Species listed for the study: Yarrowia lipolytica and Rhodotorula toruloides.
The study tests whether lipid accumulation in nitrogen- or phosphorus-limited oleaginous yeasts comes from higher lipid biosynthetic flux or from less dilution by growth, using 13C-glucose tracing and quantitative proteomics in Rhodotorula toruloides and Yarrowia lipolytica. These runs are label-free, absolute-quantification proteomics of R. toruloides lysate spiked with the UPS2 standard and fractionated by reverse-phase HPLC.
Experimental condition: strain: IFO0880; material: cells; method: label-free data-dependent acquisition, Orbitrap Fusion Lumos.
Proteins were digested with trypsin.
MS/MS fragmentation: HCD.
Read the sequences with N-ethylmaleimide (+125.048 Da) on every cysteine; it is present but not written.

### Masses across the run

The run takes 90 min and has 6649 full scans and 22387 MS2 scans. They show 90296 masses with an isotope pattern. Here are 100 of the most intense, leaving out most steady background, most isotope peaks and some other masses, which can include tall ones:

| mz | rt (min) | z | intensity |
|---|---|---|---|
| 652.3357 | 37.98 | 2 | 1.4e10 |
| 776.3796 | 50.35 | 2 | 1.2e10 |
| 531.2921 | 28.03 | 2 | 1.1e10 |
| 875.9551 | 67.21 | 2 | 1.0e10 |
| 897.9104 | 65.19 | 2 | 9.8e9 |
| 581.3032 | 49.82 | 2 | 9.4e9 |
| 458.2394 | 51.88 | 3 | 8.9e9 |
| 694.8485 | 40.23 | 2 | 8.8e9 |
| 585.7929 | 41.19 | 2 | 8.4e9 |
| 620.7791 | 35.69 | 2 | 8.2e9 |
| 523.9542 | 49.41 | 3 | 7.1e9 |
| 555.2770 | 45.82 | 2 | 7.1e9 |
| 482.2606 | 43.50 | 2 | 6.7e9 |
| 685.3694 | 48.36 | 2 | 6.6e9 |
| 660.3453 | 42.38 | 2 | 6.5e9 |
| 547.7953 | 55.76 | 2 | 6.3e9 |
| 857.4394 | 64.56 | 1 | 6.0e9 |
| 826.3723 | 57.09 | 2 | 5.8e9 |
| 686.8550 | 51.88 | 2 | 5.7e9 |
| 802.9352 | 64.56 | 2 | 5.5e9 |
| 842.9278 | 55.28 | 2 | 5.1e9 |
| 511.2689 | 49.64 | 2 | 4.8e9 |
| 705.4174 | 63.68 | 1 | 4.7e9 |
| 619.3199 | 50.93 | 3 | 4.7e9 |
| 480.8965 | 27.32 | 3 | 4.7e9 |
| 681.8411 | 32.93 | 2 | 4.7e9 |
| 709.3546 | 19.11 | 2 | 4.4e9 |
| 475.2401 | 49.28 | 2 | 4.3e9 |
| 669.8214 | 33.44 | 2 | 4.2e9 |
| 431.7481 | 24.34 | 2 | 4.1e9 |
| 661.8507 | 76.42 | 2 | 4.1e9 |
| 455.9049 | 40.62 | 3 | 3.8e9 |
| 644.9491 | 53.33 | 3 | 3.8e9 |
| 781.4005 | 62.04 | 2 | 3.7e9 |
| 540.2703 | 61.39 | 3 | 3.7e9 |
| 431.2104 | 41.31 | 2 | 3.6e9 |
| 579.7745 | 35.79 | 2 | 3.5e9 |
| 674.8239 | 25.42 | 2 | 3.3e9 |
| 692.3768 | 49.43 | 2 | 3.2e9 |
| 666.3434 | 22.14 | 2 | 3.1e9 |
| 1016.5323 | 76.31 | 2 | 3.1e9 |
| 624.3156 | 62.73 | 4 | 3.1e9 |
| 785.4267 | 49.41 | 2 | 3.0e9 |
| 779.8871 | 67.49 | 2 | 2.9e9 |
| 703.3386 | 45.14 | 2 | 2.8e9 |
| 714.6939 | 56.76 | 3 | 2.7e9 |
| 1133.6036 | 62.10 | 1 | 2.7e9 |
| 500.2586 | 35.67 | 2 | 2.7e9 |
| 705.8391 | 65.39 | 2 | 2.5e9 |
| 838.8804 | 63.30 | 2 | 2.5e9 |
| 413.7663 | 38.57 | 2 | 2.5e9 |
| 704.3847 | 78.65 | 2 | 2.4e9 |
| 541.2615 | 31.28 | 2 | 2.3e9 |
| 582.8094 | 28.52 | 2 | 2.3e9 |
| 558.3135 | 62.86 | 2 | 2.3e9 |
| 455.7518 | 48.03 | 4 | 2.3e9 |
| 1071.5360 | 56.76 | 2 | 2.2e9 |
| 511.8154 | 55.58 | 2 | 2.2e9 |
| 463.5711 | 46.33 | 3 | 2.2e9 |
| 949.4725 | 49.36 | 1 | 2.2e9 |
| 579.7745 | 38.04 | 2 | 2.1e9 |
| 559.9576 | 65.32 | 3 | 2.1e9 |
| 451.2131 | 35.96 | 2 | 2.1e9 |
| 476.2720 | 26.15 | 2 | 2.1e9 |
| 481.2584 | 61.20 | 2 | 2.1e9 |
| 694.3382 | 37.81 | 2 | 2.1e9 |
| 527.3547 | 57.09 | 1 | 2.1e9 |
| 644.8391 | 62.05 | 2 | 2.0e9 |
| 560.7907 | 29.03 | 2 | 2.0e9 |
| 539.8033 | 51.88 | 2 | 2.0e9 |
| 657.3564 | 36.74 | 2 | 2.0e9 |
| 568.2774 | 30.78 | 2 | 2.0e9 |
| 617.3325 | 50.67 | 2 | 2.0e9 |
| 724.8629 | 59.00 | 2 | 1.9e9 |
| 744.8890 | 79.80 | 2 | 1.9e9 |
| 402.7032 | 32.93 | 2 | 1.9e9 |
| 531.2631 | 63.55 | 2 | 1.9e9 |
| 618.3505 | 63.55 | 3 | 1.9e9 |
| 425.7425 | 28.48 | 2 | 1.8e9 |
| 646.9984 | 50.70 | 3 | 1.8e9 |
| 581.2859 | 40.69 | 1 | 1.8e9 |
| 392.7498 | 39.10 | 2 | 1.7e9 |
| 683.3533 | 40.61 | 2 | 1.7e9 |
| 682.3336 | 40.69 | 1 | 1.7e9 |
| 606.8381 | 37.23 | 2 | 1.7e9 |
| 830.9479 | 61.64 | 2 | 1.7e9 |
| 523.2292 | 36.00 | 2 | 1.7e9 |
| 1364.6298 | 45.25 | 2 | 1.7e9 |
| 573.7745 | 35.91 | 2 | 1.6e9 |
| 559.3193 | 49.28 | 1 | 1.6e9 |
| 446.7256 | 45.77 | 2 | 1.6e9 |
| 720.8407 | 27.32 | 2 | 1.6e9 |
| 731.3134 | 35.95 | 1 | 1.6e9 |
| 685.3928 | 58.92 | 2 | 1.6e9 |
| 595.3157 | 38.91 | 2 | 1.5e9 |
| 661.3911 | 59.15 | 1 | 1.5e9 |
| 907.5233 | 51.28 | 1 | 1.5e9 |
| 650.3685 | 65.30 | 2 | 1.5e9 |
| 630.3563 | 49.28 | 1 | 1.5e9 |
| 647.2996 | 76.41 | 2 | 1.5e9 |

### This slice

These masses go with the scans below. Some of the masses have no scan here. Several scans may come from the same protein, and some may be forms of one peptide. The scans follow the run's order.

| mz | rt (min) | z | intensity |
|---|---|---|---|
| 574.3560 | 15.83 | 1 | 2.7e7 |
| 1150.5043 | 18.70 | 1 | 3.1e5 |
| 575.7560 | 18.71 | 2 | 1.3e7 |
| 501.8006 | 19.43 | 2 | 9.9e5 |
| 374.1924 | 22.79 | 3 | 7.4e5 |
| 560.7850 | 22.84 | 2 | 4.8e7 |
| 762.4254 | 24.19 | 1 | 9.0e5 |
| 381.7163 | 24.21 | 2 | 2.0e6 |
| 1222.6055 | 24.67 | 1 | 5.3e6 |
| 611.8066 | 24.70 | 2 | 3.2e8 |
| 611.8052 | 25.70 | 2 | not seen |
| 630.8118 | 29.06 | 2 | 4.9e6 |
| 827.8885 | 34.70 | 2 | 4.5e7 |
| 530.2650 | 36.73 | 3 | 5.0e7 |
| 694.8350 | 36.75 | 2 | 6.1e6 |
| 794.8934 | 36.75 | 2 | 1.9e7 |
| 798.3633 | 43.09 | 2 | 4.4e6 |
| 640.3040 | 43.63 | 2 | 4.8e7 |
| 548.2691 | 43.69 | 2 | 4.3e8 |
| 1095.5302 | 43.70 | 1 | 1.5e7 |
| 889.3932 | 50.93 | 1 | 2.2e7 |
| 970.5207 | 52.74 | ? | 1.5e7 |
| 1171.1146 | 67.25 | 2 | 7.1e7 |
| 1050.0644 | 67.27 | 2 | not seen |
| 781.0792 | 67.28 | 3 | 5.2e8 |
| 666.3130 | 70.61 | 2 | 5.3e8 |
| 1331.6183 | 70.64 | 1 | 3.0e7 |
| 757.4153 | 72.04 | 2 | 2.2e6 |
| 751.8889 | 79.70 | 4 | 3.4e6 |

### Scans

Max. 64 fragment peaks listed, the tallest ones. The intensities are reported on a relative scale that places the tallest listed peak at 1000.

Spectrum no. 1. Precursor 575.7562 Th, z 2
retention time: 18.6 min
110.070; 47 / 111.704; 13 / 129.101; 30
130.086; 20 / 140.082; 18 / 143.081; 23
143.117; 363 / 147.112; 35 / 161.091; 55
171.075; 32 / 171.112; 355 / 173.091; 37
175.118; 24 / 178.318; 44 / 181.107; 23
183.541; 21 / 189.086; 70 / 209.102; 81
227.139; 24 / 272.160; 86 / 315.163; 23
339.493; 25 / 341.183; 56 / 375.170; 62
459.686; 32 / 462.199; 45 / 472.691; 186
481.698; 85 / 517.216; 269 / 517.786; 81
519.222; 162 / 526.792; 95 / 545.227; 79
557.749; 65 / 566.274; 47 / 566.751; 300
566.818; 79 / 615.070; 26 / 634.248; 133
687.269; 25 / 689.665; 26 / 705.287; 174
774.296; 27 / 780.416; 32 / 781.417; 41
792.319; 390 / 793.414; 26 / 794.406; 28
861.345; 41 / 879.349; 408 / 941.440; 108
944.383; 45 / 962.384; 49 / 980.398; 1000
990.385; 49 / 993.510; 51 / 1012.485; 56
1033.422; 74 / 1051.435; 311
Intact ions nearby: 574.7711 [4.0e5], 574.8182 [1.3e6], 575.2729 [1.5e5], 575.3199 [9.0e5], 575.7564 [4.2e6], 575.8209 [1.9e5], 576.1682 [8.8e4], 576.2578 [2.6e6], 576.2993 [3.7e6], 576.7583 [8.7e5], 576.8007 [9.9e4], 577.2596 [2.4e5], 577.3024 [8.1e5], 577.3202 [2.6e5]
Candidate peptides:
1. VATSSADGSCK (confidence 99%)
Ions assigned:
y9	980.398
y8	879.349
y7	792.319
a2	143.117
b2	171.112
y10	1051.435
prec-H2O^2	566.751
y10-H2O^2	517.216
y6	705.287
y4	519.222
y5	634.248
b3	272.160
y9-H2O^2	481.698
y10-H2O	1033.422
internal TS	189.086
y2	375.170
b4-H2O	341.183
internal TS-CO	161.091
y9-H2O	962.384
y3	462.199
y8-H2O	861.345
internal AT	173.091
y1	147.112
internal TS-H2O	171.075
y1-H2O	129.101
y6-H2O	687.269
y1-NH3	130.086

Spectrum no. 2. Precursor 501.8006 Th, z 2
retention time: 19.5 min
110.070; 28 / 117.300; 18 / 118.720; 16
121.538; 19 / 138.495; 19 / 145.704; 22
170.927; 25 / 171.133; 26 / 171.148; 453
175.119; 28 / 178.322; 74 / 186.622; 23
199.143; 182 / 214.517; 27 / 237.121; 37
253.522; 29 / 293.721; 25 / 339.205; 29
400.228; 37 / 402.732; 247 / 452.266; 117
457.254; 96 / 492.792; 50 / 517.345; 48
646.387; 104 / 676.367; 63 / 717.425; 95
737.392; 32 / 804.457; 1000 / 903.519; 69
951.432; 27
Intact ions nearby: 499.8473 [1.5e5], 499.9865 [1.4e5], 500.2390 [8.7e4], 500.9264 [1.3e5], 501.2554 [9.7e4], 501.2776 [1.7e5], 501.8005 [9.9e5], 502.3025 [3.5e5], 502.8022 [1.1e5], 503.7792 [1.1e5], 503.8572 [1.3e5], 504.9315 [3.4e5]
Candidate peptides:
1. VVSAETIRK (confidence 99%)
Ions assigned:
y7	804.457
a2	171.148
y7^2	402.732
b2	199.143
y8^2	452.266
y5	646.387
y6	717.425
y8	903.519
prec-H2O^2	492.792
y4	517.345
b4-H2O	339.205

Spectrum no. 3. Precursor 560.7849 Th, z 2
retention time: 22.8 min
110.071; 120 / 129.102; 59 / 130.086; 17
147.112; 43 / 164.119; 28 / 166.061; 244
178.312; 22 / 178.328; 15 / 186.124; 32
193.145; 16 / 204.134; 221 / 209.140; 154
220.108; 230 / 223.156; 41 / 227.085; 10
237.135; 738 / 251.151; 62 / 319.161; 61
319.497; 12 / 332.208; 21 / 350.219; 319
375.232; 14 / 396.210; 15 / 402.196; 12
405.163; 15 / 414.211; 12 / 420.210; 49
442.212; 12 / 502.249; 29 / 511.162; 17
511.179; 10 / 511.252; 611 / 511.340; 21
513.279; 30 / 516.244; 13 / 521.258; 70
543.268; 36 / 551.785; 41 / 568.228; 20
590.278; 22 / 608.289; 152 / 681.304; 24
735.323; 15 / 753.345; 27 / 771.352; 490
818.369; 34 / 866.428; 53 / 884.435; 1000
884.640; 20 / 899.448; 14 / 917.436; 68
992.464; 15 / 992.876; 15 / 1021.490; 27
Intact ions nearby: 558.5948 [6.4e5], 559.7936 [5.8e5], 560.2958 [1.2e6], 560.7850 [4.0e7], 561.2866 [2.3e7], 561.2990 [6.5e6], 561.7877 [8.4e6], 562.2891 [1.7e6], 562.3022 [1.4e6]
Candidate peptides:
1. VHLYSTTDGK (confidence 99%)
Ions assigned:
y8	884.435
b2	237.135
y9^2	511.252
y7	771.352
b3	350.219
y2	204.134
a2	209.140
y6	608.289
imm H	110.071
y5	521.258
b8	917.436
internal HL	251.151
y3	319.161
y1-H2O	129.102
y8-H2O	866.428
y4	420.210
y1	147.112
internal HL-CO	223.156
prec-H2O^2	551.785
y2-H2O	186.124
b4	513.279
y9-H2O^2	502.249
y9	1021.490
y7-H2O	753.345
y6-H2O	590.278
b3-H2O	332.208
y1-NH3	130.086
internal STTD	405.163
y4-H2O	402.196
internal HLY	414.211

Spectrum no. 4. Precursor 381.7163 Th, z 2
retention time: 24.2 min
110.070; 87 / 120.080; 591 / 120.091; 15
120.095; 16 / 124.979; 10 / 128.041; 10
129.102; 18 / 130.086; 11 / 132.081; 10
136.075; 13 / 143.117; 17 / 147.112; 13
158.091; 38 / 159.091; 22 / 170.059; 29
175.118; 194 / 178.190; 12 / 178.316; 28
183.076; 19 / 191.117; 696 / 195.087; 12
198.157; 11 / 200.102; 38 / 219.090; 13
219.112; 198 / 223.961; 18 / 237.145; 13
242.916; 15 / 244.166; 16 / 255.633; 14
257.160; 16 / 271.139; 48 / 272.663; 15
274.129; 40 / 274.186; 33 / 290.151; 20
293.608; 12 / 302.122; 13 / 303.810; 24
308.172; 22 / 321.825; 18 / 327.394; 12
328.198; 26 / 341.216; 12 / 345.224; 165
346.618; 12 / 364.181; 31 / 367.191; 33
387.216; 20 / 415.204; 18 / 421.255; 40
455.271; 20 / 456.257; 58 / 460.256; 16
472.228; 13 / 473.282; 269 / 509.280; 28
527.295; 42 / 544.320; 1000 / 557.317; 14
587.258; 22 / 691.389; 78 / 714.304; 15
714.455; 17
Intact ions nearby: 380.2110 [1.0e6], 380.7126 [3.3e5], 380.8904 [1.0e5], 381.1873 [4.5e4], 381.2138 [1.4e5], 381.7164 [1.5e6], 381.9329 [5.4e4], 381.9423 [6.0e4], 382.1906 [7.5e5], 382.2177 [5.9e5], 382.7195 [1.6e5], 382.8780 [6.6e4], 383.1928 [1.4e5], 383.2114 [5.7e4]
Candidate peptides:
1. AFAQAVR (confidence 90%)
Ions assigned:
y5	544.320
a2	191.117
imm F	120.080
y4	473.282
b2	219.112
y1	175.118
y3	345.224
y6	691.389
y4-NH3	456.257
internal AQA	271.139
y5-NH3	527.295
y1-NH3	158.091
internal AQ	200.102
y2	274.186
y3-NH3	328.198
b3	290.151
y4-H2O	455.271
y2-NH3	257.160
y5^2	272.663
y4^2	237.145

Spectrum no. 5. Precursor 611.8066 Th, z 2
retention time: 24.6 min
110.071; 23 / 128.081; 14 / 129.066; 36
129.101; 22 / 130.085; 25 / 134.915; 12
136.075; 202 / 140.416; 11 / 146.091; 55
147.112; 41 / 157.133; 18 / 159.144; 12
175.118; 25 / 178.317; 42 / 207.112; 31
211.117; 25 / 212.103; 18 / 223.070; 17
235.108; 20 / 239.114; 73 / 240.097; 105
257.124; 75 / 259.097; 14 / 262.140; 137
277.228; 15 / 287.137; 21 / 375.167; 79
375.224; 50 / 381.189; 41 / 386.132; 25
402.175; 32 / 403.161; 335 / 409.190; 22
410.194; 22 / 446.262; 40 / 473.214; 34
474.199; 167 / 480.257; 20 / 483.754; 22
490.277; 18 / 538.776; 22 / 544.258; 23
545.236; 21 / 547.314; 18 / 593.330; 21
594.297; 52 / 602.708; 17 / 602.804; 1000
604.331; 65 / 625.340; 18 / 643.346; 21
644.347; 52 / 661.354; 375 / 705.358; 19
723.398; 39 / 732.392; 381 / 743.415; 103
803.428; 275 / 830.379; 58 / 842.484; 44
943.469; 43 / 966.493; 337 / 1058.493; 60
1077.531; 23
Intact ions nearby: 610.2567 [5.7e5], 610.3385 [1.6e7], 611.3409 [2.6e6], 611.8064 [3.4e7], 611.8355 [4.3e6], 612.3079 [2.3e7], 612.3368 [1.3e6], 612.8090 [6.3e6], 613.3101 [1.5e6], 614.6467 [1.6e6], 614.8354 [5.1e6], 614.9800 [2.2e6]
Candidate peptides:
1. QQYAAGGTAIDK (confidence 99%)
Ions assigned:
prec-H2O^2	602.804
y8	732.392
y7	661.354
y10	966.493
b3-NH3	403.161
y9	803.428
imm Y	136.075
b4-NH3	474.199
y2	262.140
b2-NH3	240.097
b2	257.124
b2-H2O	239.114
y6	604.331
b11-H2O	1058.493
b9-H2O	830.379
y3	375.224
b10-H2O	943.469
y1	147.112
y4	446.262
internal AG	129.066
b4-H2O	473.214
b3-H2O	402.175
internal YA-CO	207.112
y1-NH3	130.085
y11-NH3	1077.531
b5-H2O	544.258
y10^2	483.754
y1-H2O	129.101
y11-H2O^2	538.776
internal AGGT	287.137
y7-H2O	643.346
b5-NH3	545.236
internal YA	235.108
y5	547.314
Apparently also in the isolation window: SGVHVVGAGAAAAR/2 at m/z 611.84, with y1 175.118, b4 381.189, b5 480.257, y8 644.347, y9 743.415, y10 842.484

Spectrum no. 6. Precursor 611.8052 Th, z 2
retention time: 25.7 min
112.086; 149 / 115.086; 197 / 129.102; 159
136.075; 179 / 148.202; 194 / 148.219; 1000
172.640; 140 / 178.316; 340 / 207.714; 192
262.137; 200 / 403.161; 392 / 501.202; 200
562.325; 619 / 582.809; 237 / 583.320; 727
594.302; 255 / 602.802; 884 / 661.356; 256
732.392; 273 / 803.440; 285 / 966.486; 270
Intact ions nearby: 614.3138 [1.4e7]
Same precursor as scan 5. Shared peaks include that scan's y2, y7, y8, y9 and y10.
Candidate peptides:
1. QQYAAGGTAIDK (confidence 90%)
Ions assigned:
prec-H2O^2	602.802
b3-NH3	403.161
y9	803.440
y8	732.392
y10	966.486
y7	661.356
y2	262.137
imm Y	136.075
y1-H2O	129.102

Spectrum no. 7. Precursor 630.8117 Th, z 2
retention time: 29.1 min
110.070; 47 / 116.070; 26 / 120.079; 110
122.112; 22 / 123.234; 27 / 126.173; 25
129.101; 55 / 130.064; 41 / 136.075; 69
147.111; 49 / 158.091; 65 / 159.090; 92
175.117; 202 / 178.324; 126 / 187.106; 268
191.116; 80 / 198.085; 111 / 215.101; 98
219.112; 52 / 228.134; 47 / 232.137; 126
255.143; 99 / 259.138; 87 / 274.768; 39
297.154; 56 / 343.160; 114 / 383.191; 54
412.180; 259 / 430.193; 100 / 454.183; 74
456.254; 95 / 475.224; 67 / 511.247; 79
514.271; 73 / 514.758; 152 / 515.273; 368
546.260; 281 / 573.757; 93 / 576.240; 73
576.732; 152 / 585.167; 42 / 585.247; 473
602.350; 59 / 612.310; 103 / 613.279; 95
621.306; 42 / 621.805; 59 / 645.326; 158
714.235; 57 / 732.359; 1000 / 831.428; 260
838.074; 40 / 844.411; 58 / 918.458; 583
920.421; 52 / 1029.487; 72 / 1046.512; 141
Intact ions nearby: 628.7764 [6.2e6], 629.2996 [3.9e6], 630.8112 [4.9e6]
Candidate peptides:
1. DVQSVSVAQDGR (confidence 99%)
Ions assigned:
y7	732.359
y9	918.458
y5	546.260
a2	187.106
y8	831.428
b4-H2O	412.180
y1	175.117
y6	645.326
y10-H2O^2	514.758
y10	1046.512
y2	232.137
b3	343.160
b4	430.193
b2	215.101
b5-H2O	511.247
b10	1029.487
y4	475.224
y1-NH3	158.091
prec-H2O^2	621.805
internal VQ	228.134

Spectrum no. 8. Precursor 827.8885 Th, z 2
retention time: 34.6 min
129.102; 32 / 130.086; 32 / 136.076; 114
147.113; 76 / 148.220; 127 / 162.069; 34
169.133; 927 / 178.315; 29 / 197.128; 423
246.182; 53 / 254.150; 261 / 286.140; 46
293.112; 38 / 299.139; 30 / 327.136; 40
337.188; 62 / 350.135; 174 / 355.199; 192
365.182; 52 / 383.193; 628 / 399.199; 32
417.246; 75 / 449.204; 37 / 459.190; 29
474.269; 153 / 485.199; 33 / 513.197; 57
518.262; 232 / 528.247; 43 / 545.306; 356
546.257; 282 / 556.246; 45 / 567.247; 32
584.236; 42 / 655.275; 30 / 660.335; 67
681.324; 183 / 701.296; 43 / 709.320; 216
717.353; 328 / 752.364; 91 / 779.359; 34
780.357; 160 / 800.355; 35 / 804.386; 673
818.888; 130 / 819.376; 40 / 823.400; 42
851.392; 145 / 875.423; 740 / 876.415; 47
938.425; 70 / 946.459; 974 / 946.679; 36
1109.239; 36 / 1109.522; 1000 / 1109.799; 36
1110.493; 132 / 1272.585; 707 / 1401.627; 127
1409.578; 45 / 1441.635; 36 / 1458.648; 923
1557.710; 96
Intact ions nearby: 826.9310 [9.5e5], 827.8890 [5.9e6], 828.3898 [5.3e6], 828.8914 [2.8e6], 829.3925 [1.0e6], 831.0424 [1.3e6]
Candidate peptides:
1. PVGEYYAASGDAGGNVK (confidence 99%)
Ions assigned:
y12	1109.522
y11	946.459
a2	169.133
y15	1458.648
y10	875.423
y13	1272.585
y9	804.386
b4	383.193
b2	197.128
y6	545.306
y8	717.353
b5	546.257
b3	254.150
a5	518.262
b6	709.320
a4	355.199
a6	681.324
internal GEY	350.135
b7	780.357
y5	474.269
b8	851.392
prec-H2O^2	818.888
y14	1401.627
imm Y	136.076
y16	1557.710
a7	752.364
y1	147.113
y4	417.246
b9	938.425
y7	660.335
internal GEYY	513.197
y2	246.182
b4-H2O	365.182
internal VGE	286.140
b5-H2O	528.247
a8	823.400
internal YY	327.136
prec-NH3^2	819.376
internal EY	293.112
internal VGEY	449.204
y15-NH3	1441.635
y16^2	779.359
y1-NH3	130.086
y1-H2O	129.102
internal YY-CO	299.139

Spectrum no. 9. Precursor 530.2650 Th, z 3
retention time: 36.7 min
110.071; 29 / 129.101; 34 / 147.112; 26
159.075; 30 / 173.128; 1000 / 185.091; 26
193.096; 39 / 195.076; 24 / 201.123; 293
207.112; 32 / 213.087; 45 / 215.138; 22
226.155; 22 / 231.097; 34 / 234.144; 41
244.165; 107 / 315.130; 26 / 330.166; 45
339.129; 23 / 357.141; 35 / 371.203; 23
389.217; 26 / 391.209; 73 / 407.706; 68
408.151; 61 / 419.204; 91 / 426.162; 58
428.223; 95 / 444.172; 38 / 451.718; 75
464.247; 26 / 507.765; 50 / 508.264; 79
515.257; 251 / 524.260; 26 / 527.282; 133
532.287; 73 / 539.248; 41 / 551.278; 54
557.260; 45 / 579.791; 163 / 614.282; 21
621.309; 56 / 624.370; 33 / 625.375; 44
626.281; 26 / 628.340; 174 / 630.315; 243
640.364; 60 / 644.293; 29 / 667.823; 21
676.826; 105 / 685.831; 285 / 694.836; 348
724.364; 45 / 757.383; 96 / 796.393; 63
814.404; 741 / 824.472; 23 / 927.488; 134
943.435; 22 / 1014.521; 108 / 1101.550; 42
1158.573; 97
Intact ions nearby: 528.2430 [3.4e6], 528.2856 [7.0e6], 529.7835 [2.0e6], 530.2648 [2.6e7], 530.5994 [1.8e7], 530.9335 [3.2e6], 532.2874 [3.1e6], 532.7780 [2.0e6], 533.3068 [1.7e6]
Candidate peptides:
1. SLETGSSIGEISGHSK (confidence 99%)
Ions assigned:
a2	173.128
y8	814.404
y14^2	694.836
b2	201.123
y14-H2O^2	685.831
y5	515.257
y13^2	630.315
y6	628.340
y12^2	579.791
y9	927.488
y10	1014.521
y12	1158.573
y7	757.383
y4	428.223
y8^2	407.706
y8-H2O	796.393
y13-H2O^2	621.309
y11^2	551.278
y10^2	507.765
internal ET-H2O	213.087
b3	330.166
b6-H2O	557.260
y11	1101.550
y2	234.144
y1-H2O	129.101
internal ET	231.097
internal TG	159.075
b7-H2O	644.293
imm H	110.071
y9^2	464.247
y1	147.112
prec-H2O^3	524.260
y3	371.203
b10-H2O	943.435

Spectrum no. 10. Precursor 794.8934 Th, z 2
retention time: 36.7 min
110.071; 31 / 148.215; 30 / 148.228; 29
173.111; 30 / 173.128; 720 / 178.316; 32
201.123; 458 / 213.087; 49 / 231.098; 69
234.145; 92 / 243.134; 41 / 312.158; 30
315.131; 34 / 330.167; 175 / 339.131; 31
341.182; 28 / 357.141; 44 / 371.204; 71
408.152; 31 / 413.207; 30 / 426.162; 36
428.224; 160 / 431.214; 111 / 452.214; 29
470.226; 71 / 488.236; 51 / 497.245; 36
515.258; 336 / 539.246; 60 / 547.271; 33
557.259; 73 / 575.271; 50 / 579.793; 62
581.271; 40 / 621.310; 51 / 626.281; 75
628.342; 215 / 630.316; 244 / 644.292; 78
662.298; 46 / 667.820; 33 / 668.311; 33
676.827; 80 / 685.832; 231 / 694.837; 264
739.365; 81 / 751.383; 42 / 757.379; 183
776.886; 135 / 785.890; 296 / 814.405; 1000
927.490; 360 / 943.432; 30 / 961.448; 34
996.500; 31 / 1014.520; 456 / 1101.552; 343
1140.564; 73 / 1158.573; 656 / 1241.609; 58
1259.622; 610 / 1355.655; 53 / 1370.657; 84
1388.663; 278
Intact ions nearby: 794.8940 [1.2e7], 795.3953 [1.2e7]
Same neutral mass as scan 9, at another charge and at about the same time. The peaks in common include scan 9's y8, y9, y10, y11, y12, y12^2, y13^2 and y14^2.
Candidate peptides:
1. SLETGSSIGEISGHSK (confidence 99%)
Ions assigned:
y8	814.405
a2	173.128
y12	1158.573
y13	1259.622
b2	201.123
y10	1014.520
y9	927.490
y11	1101.552
y5	515.258
prec-H2O^2	785.890
y14	1388.663
y14^2	694.837
y13^2	630.316
y14-H2O^2	685.832
y6	628.342
y7	757.379
b3	330.167
y4	428.224
b4	431.214
y2	234.145
y14-H2O	1370.657
y7-H2O	739.365
b7-H2O	644.292
y12-H2O	1140.564
b6-H2O	557.259
b5-H2O	470.226
y3	371.204
internal ET	231.098
y12^2	579.793
y13-H2O	1241.609
b14	1355.655
y13-H2O^2	621.310
b5	488.236
b6	575.271
internal ET-H2O	213.087
b7	662.298
y15^2	751.383
internal LE	243.134
y5-H2O	497.245
b10	961.448
a6	547.271
imm H	110.071
b3-H2O	312.158
b4-H2O	413.207
b10-H2O	943.432

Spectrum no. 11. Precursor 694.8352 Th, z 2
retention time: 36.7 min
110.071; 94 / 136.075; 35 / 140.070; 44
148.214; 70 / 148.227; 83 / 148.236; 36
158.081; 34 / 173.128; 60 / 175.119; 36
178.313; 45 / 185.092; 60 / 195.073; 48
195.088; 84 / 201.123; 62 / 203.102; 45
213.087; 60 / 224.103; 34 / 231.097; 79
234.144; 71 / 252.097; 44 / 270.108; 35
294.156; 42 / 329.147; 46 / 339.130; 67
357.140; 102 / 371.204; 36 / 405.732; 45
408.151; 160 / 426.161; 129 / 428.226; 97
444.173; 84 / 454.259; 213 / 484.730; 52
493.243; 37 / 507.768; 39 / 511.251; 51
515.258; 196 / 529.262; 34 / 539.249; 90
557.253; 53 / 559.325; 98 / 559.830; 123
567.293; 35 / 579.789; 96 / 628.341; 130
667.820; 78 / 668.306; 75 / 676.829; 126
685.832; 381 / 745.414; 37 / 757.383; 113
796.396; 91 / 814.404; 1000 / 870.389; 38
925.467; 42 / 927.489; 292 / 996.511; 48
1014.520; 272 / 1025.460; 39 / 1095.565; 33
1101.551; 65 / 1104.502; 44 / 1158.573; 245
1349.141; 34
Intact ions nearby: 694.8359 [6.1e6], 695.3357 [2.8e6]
Against scan 10, the neutral mass is about 200.12 Da lighter. The two peak together, so the shorter may have broken off the longer in the ion source. Shared peaks include scan 10's y6, y7, y8, y9, y10, y11, y12 and y12^2. Shifted by that mass: that scan's b4 to 231.097 (b2 here).
Candidate peptides:
1. ETGSSIGEISGHSK (confidence 99%)
Ions assigned:
y8	814.404
prec-H2O^2	685.832
y9	927.489
y10	1014.520
y12	1158.573
y5	515.258
y6	628.341
y7	757.383
b4-H2O	357.140
y4	428.226
y12^2	579.789
imm H	110.071
y8-H2O	796.396
internal GH	195.088
b5-H2O	444.173
b2	231.097
y2	234.144
y11	1101.551
internal SI	201.123
internal SI-CO	173.128
b2-H2O	213.087
b6-H2O	557.253
y10-H2O	996.511
a2	203.102
y10^2	507.768
y3	371.204
b3-H2O	270.108

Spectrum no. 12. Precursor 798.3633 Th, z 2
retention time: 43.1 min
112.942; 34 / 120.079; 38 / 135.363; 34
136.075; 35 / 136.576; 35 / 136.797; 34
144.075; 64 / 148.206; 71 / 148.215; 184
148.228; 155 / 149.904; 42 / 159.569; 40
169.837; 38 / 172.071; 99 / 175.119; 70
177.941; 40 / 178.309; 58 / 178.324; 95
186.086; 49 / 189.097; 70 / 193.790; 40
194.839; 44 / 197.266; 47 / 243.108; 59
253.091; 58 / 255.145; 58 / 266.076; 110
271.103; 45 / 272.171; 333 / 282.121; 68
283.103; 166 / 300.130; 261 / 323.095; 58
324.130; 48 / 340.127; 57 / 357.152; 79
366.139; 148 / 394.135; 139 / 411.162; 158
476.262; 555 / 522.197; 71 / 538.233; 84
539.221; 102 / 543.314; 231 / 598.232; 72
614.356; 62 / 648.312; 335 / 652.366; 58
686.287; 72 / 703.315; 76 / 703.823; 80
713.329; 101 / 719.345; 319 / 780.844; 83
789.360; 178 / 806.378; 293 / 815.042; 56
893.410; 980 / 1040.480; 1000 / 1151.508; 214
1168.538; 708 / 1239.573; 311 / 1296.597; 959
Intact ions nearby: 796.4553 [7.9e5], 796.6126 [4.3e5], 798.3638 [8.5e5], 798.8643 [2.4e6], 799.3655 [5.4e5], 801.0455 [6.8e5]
Candidate peptides:
1. NGQGAQFSSAGDGFPR (confidence 99%)
Ions assigned:
y10	1040.480
y9	893.410
y13	1296.597
y11	1168.538
y4	476.262
y6	648.312
y2	272.171
y7	719.345
y12	1239.573
y8	806.378
b3	300.130
y11-NH3	1151.508
prec-H2O^2	789.360
b3-NH3	283.103
b5-NH3	411.162
b6-NH3	539.221
b2	172.071
b6-H2O	538.233
y14-H2O^2	703.823
b4	357.152
b7	703.315
b7-NH3	686.287
y1	175.119
b3-H2O	282.121
a2	144.075
internal GQG	243.108
y2-NH3	255.145
b4-NH3	340.127
internal GQ	186.086
imm F	120.079

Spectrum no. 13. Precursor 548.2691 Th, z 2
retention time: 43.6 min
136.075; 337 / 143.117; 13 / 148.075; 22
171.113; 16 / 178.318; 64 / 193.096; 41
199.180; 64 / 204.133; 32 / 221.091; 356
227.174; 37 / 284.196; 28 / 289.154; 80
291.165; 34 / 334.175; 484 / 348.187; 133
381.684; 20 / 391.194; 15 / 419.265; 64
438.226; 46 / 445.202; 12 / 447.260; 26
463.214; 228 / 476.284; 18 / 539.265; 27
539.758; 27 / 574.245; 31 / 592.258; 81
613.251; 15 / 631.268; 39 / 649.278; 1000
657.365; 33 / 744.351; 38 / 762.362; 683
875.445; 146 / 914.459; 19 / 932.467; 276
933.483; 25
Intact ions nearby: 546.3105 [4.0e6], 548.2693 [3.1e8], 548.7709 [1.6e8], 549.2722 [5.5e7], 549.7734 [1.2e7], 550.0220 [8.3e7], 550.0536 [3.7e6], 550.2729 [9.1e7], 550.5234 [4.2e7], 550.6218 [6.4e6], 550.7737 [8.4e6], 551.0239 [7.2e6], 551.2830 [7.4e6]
Candidate peptides:
1. YGLLGEN[+0.9840]GSGK (confidence 99%)
Ions assigned:
y7	649.278
y8	762.362
b3	334.175
b2	221.091
imm Y	136.075
y10	932.467
y5	463.214
y9	875.445
y4	348.187
y6	592.258
internal LL-CO	199.180
a4	419.265
y9^2	438.226
a2	193.096
y7-H2O	631.268
y8-H2O	744.351
internal LL	227.174
y3	291.165
y2	204.133
y6-H2O	574.245
internal GLL	284.196
prec-H2O^2	539.265
prec-NH3^2	539.758
b4	447.260
y8^2	381.684
y10-H2O	914.459
internal GL	171.113
internal GL-CO	143.117
y5-H2O	445.202

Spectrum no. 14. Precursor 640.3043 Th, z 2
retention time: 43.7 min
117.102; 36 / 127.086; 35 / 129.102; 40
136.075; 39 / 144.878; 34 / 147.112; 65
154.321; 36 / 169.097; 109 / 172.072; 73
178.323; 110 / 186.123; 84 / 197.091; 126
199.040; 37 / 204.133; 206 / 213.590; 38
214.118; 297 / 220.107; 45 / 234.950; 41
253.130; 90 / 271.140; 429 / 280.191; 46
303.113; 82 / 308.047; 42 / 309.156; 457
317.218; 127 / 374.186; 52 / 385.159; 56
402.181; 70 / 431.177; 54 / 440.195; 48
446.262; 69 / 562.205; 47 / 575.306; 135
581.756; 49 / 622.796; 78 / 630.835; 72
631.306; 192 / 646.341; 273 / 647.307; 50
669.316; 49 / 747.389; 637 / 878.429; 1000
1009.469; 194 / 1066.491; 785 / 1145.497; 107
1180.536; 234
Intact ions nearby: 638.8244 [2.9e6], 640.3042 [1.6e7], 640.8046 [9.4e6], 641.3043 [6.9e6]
Candidate peptides:
1. VNGMMTAEEIGK (confidence 99%)
Ions assigned:
y8	878.429
y10	1066.491
y7	747.389
b3	271.140
b2	214.118
y6	646.341
y11	1180.536
y2	204.133
y9	1009.469
prec-H2O^2	631.306
y5	575.306
y3	317.218
b2-NH3	197.091
b3-H2O	253.130
a2	186.123
internal NGM	303.113
internal NG	172.072
b4	402.181
y4	446.262
y1	147.112
internal TAEE	431.177
a4	374.186
y1-H2O	129.102

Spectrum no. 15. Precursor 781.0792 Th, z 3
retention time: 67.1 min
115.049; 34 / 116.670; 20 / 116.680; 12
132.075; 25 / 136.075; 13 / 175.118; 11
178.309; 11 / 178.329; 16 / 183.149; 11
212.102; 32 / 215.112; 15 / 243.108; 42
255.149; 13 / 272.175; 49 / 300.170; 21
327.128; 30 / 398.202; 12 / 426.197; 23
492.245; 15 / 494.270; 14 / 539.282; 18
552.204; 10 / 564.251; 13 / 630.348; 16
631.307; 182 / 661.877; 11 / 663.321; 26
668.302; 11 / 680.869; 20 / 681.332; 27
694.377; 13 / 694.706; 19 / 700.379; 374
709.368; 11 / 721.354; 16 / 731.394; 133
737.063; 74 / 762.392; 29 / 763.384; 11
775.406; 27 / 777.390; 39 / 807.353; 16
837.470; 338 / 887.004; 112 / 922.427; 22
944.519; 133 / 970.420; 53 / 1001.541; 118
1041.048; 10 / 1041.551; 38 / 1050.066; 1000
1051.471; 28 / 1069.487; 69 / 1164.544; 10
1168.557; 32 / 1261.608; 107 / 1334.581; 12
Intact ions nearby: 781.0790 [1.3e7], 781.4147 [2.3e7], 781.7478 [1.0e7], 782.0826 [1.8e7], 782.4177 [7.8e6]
Candidate peptides:
1. GGQPNDVLVTTINRVPGEVGYR (confidence 99%)
Ions assigned:
y19^2	1050.066
y19^3	700.379
y15^2	837.470
y13^2	731.394
y17^2	944.519
y18^2	1001.541
y16^2	887.004
b3	243.108
y7	777.390
y19-NH3^2	1041.551
b2	115.049
internal PN	212.102
internal PND	327.128
prec-NH3^3	775.406
internal PNDV	426.197
y12^2	680.869
internal PNDVL	539.282
y11^2	630.348
a3	215.112
y4	494.270
imm Y	136.075
y1	175.118
b7	668.302
b6-NH3	552.204
Apparently also in the isolation window: WLPLESNPESFNK/2 at m/z 780.89, with b2 300.170, y6 721.354, y8 922.427, y9 1051.471, y11 1261.608

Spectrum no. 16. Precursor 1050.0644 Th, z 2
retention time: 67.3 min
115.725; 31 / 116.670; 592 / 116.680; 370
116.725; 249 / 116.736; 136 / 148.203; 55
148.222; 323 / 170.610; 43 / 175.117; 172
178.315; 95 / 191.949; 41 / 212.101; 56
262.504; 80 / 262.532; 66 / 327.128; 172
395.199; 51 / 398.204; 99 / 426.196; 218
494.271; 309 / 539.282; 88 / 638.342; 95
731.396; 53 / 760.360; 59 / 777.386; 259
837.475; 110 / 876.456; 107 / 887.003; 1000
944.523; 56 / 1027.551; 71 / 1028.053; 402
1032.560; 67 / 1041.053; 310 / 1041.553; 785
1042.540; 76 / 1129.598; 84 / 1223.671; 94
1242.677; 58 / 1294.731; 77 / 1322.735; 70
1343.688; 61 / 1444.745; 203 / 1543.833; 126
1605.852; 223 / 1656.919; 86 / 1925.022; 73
Relative to scan 15, this peptide measures about 242.10 Da lighter. The peaks in common include scan 15's y1, y4, y7, y13^2, y15^2, y16^2 and y17^2. Shifted by that mass: scan 15's b7 to 426.196 (b4 here).
Candidate peptides:
1. PNDVLVTTINRVPGEVGYR (confidence 99%)
Ions assigned:
y16^2	887.003
prec-NH3^2	1041.553
prec-H2O^2	1041.053
y4	494.271
y7	777.386
b15	1605.852
b4	426.196
y13-NH3	1444.745
b3	327.128
y1	175.117
y14-NH3	1543.833
y15^2	837.475
y8	876.456
a4	398.204
b6	638.342
b11	1223.671
b5	539.282
y15-NH3	1656.919
b18	1925.022
b12	1322.735
y9	1032.560
y12-NH3	1343.688
y7-NH3	760.360
y11-NH3	1242.677
y17^2	944.523
b2	212.101
y13^2	731.396
y3	395.199

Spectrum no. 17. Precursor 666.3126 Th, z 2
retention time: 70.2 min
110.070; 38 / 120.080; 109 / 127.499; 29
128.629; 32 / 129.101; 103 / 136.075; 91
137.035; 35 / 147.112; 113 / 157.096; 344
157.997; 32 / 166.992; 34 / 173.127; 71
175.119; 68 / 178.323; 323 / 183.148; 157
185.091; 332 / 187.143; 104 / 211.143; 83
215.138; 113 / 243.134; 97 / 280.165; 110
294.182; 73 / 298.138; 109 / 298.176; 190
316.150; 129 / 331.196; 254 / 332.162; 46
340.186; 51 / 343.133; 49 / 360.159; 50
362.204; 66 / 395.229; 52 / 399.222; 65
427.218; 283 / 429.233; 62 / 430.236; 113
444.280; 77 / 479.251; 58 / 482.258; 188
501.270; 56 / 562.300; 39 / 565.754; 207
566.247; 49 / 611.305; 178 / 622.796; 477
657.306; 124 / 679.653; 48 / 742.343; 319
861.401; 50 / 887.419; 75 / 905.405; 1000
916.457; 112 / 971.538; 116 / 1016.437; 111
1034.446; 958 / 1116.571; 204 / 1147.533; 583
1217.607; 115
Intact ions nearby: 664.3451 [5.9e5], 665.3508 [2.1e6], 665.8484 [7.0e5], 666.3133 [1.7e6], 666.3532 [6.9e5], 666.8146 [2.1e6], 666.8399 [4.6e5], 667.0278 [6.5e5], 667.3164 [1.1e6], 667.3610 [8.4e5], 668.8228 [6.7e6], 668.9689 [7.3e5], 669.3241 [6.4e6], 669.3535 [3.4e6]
Candidate peptides:
1. SPLEYMESTFK (confidence 99%)
Ions assigned:
y7	905.405
y8	1034.446
y9	1147.533
y10^2	622.796
a2	157.096
b2	185.091
y6	742.343
b4	427.218
y9-NH3^2	565.754
b3	298.176
y4	482.258
y5	611.305
internal PL-CO	183.148
prec-H2O^2	657.306
internal LE-CO	215.138
y1	147.112
y8-H2O	1016.437
b3-H2O	280.165
imm F	120.080
y1-H2O	129.101
internal LE	243.134
imm Y	136.075
internal PL	211.143
y2	294.182
a4	399.222
y3	395.229
internal PLE	340.186

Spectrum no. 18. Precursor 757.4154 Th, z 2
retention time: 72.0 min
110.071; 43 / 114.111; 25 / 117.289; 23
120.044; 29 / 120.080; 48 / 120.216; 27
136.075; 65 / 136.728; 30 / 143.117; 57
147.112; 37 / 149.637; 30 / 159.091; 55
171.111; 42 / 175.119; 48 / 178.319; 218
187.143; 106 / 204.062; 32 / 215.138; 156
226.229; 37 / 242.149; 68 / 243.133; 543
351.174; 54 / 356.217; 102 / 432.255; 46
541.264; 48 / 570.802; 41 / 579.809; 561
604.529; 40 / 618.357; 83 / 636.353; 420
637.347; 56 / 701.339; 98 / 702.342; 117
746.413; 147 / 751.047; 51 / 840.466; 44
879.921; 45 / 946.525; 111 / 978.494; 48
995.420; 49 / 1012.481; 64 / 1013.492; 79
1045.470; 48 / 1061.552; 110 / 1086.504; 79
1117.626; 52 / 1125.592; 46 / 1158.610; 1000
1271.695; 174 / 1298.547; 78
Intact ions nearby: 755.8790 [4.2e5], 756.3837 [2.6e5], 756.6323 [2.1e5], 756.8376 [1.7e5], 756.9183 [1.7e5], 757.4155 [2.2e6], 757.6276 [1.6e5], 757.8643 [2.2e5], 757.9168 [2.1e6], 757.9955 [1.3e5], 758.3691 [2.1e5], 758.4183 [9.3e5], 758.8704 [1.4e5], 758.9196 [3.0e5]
Candidate peptides:
1. IELPDSLQSVSGIR (confidence 98%)
Ions assigned:
y11	1158.610
y11^2	579.809
b2	243.133
y12^2	636.353
y12	1271.695
a2	215.138
y7	746.413
y9	946.525
y10	1061.552
b3	356.217
y6	618.357
internal LQ	242.149
internal GI-CO	143.117
y1	175.119
internal PDSLQ	541.264
y4	432.255
internal GI	171.111
y11-H2O^2	570.802

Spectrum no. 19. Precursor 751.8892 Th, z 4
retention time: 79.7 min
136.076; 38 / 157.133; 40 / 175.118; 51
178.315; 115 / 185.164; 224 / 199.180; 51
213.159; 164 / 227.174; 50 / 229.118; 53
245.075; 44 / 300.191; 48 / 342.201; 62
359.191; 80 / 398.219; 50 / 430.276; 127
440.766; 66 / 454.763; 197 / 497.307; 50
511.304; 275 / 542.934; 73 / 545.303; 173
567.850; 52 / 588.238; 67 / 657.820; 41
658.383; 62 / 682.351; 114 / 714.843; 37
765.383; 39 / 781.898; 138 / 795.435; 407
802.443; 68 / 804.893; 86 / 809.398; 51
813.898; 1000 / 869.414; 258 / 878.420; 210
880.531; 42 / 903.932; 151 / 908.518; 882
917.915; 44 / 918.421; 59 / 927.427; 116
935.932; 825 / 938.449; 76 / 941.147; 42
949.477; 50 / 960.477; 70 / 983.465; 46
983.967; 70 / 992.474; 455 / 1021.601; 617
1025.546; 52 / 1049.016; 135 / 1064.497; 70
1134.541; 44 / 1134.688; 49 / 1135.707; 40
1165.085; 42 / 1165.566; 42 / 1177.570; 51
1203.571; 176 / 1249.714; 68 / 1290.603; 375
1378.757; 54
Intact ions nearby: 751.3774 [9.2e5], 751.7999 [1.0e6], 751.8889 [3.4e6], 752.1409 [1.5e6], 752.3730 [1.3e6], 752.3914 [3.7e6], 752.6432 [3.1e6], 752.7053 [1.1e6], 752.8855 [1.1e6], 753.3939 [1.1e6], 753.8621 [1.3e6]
Candidate peptides:
1. ALERPDILLLDEPTNHLDM[+15.9949]GSIDALAR (confidence 99%)
Ions assigned:
y15^2	813.898
b8	908.518
y17^2	935.932
b9	1021.601
y18^2	992.474
b7	795.435
b9^2	511.304
y16-H2O^2	869.414
y16^2	878.420
b8^2	454.763
y5	545.303
y17-CH4SO^2	903.932
y15-CH4SO^2	781.898
y19^2	1049.016
y4	430.276
y17-NH3^2	927.427
b6	682.351
y15-H2O^2	804.893
y15^3	542.934
y18-CH4SO^2	960.477
y18-NH3^2	983.967
y10	1064.497
b11	1249.714
y8	802.443
internal DIL	342.201
y6	658.383
b12	1378.757
internal DI	229.118
b10^2	567.850
y1	175.118
internal IL-CO	199.180
b7^2	398.219
y9	949.477
internal IL	227.174
b10	1134.688
y18-H2O^2	983.465
internal DE	245.075
b21-NH3^2	1165.566
b21-H2O^2	1165.085
y12^2	657.820
a2	157.133
y13^2	714.843

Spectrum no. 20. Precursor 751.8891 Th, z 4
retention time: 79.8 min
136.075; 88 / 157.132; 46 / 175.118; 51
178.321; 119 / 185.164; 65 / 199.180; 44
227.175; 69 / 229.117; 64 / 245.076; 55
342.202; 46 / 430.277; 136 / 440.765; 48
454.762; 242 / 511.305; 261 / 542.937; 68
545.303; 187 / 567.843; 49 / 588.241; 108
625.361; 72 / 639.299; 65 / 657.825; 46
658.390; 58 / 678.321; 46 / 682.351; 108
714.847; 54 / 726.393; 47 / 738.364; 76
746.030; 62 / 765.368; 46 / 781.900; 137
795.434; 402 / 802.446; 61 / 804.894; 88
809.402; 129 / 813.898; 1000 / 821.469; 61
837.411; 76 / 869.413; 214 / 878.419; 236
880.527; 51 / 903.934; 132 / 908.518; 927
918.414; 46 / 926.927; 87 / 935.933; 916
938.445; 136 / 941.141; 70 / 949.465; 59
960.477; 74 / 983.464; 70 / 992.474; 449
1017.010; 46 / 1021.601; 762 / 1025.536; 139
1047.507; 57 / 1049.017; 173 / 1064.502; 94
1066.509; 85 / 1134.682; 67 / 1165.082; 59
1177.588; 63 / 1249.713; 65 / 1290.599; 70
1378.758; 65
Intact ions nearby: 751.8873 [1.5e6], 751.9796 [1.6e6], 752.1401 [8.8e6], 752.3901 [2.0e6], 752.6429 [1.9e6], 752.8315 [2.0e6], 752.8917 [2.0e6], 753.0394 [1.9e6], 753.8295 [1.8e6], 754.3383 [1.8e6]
Same precursor as scan 19 and at about the same time. Recurring here: that scan's y12^2, y13^2, y15^2, y15^3, y16^2, y17^2, y18^2 and y19^2.
Candidate peptides:
1. ALERPDILLLDEPTNHLDM[+15.9949]GSIDALAR (confidence 99%)
Ions assigned:
y15^2	813.898
b8	908.518
y17^2	935.933
b9	1021.601
y18^2	992.474
b7	795.434
b9^2	511.305
b8^2	454.762
y16^2	878.419
y16-H2O^2	869.413
y5	545.303
y19^2	1049.017
y15-CH4SO^2	781.900
y4	430.277
y17-CH4SO^2	903.934
b6	682.351
y10	1064.502
y15-H2O^2	804.894
y17-H2O^2	926.927
y18-CH4SO^2	960.477
b11^2	625.361
y18-H2O^2	983.464
internal IL	227.175
y15^3	542.937
b10	1134.682
b12	1378.758
b11	1249.713
internal DI	229.117
y11	1177.588
y8	802.446
b21-H2O^2	1165.082
y6	658.390
internal DE	245.076
y13^2	714.847
y1	175.118
a8	880.527
b10^2	567.843
y12^2	657.825
a2	157.132
y19-CH4SO^2	1017.010
internal PTNHLD	678.321
y14^2	765.368
internal DIL	342.202
internal IL-CO	199.180

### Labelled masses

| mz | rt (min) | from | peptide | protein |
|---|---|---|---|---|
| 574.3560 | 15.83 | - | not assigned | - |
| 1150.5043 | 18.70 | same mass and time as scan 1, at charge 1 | VATSSADGSCK | Small ribosomal subunit protein uS5m (A0A0K3CNY6) |
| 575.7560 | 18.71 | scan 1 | VATSSADGSCK | Small ribosomal subunit protein uS5m (A0A0K3CNY6) |
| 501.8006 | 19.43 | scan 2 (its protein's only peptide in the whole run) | VVSAETIRK | shikimate kinase (A0A2T0ACC0) (rests on one peptide) |
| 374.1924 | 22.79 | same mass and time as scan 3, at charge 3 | VHLYSTTDGK | Small ribosomal subunit protein uS5m (A0A0K3CNY6) |
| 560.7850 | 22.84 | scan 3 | VHLYSTTDGK | Small ribosomal subunit protein uS5m (A0A0K3CNY6) |
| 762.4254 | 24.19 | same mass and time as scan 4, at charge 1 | AFAQAVR | Small ribosomal subunit protein uS5m (A0A0K3CNY6) |
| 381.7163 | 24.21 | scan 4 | AFAQAVR | Small ribosomal subunit protein uS5m (A0A0K3CNY6) |
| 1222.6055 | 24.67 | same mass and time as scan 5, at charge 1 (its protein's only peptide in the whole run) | QQYAAGGTAIDK | DNA-directed RNA polymerases I, II, and III subunit RPABC1 (A0A061BDI0) (rests on one peptide) |
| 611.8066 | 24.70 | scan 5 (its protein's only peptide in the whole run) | QQYAAGGTAIDK | DNA-directed RNA polymerases I, II, and III subunit RPABC1 (A0A061BDI0) (rests on one peptide) |
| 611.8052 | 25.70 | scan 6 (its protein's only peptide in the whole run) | QQYAAGGTAIDK | DNA-directed RNA polymerases I, II, and III subunit RPABC1 (A0A061BDI0) (rests on one peptide) |
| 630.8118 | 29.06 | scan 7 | DVQSVSVAQDGR | BY PROTMAP: gi|472585368|gb|EMS22922.1| WD repeat protein [Rhodosporidium toruloides NP11] gi|647399522|emb|CDR44370.1| RHTO0S09e03180g1_1 [Rhodosporidium toruloides] (A0A0K3CRS0) |
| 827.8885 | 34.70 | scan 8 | PVGEYYAASGDAGGNVK | Small ribosomal subunit protein uS5m (A0A0K3CNY6) |
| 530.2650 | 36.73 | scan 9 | SLETGSSIGEISGHSK | Small ribosomal subunit protein uS5m (A0A0K3CNY6) |
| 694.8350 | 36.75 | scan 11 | ETGSSIGEISGHSK | Small ribosomal subunit protein uS5m (A0A0K3CNY6) |
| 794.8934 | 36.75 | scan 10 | SLETGSSIGEISGHSK | Small ribosomal subunit protein uS5m (A0A0K3CNY6) |
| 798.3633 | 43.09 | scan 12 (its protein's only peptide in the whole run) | NGQGAQFSSAGDGFPR | UNC-50-like protein (A0A511KD66) (rests on one peptide) |
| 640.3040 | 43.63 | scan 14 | VNGMMTAEEIGK | Small ribosomal subunit protein uS5m (A0A0K3CNY6) |
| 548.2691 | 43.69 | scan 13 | YGLLGEN[+0.9840]GSGK | RHTO0S02e05600g1_1 (A0A061AHT5) |
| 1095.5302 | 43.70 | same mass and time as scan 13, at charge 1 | YGLLGEN[+0.9840]GSGK | RHTO0S02e05600g1_1 (A0A061AHT5) |
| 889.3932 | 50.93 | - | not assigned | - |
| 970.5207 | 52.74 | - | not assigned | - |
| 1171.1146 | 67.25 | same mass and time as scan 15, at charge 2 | GGQPNDVLVTTINRVPGEVGYR | Small ribosomal subunit protein uS5m (A0A0K3CNY6) |
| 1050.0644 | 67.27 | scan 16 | PNDVLVTTINRVPGEVGYR | Small ribosomal subunit protein uS5m (A0A0K3CNY6) |
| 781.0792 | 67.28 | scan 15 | GGQPNDVLVTTINRVPGEVGYR | Small ribosomal subunit protein uS5m (A0A0K3CNY6) |
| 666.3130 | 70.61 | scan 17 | SPLEYMESTFK | RHTO0S02e05600g1_1 (A0A061AHT5) |
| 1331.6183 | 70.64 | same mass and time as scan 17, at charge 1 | SPLEYMESTFK | RHTO0S02e05600g1_1 (A0A061AHT5) |
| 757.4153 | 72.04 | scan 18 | IELPDSLQSVSGIR | BY PROTMAP: gi|472585368|gb|EMS22922.1| WD repeat protein [Rhodosporidium toruloides NP11] gi|647399522|emb|CDR44370.1| RHTO0S09e03180g1_1 [Rhodosporidium toruloides] (A0A0K3CRS0) |
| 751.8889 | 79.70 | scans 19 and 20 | ALERPDILLLDEPTNHLDM[+15.9949]GSIDALAR | RHTO0S02e05600g1_1 (A0A061AHT5) |

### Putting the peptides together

- Scans 1, 3, 4, 8, 9, 10, 11, 14, 15 and 16: 9 peptides of Small ribosomal subunit protein uS5m (FGENESH: predicted gene_9.98, A0A0K3CNY6). These scans cover residues 111-132, 221-227, 327-338, 454-470, 517-532, 635-645 and 855-864 of its 992 residues.
- Scans 7 and 18: 2 peptides of BY PROTMAP: gi|472585368|gb|EMS22922.1| WD repeat protein [Rhodosporidium toruloides NP11] gi|647399522|emb|CDR44370.1| RHTO0S09e03180g1_1 [Rhodosporidium toruloides] (FGENESH: predicted gene_11.213, A0A0K3CRS0). These scans cover residues 632-645 and 679-690 of its 1534 residues.
- Scans 13, 17, 19 and 20: 3 peptides of RHTO0S02e05600g1_1 (RHTO0S_02e05600g, A0A061AHT5). These scans cover residues 108-118, 475-485 and 531-557 of its 629 residues.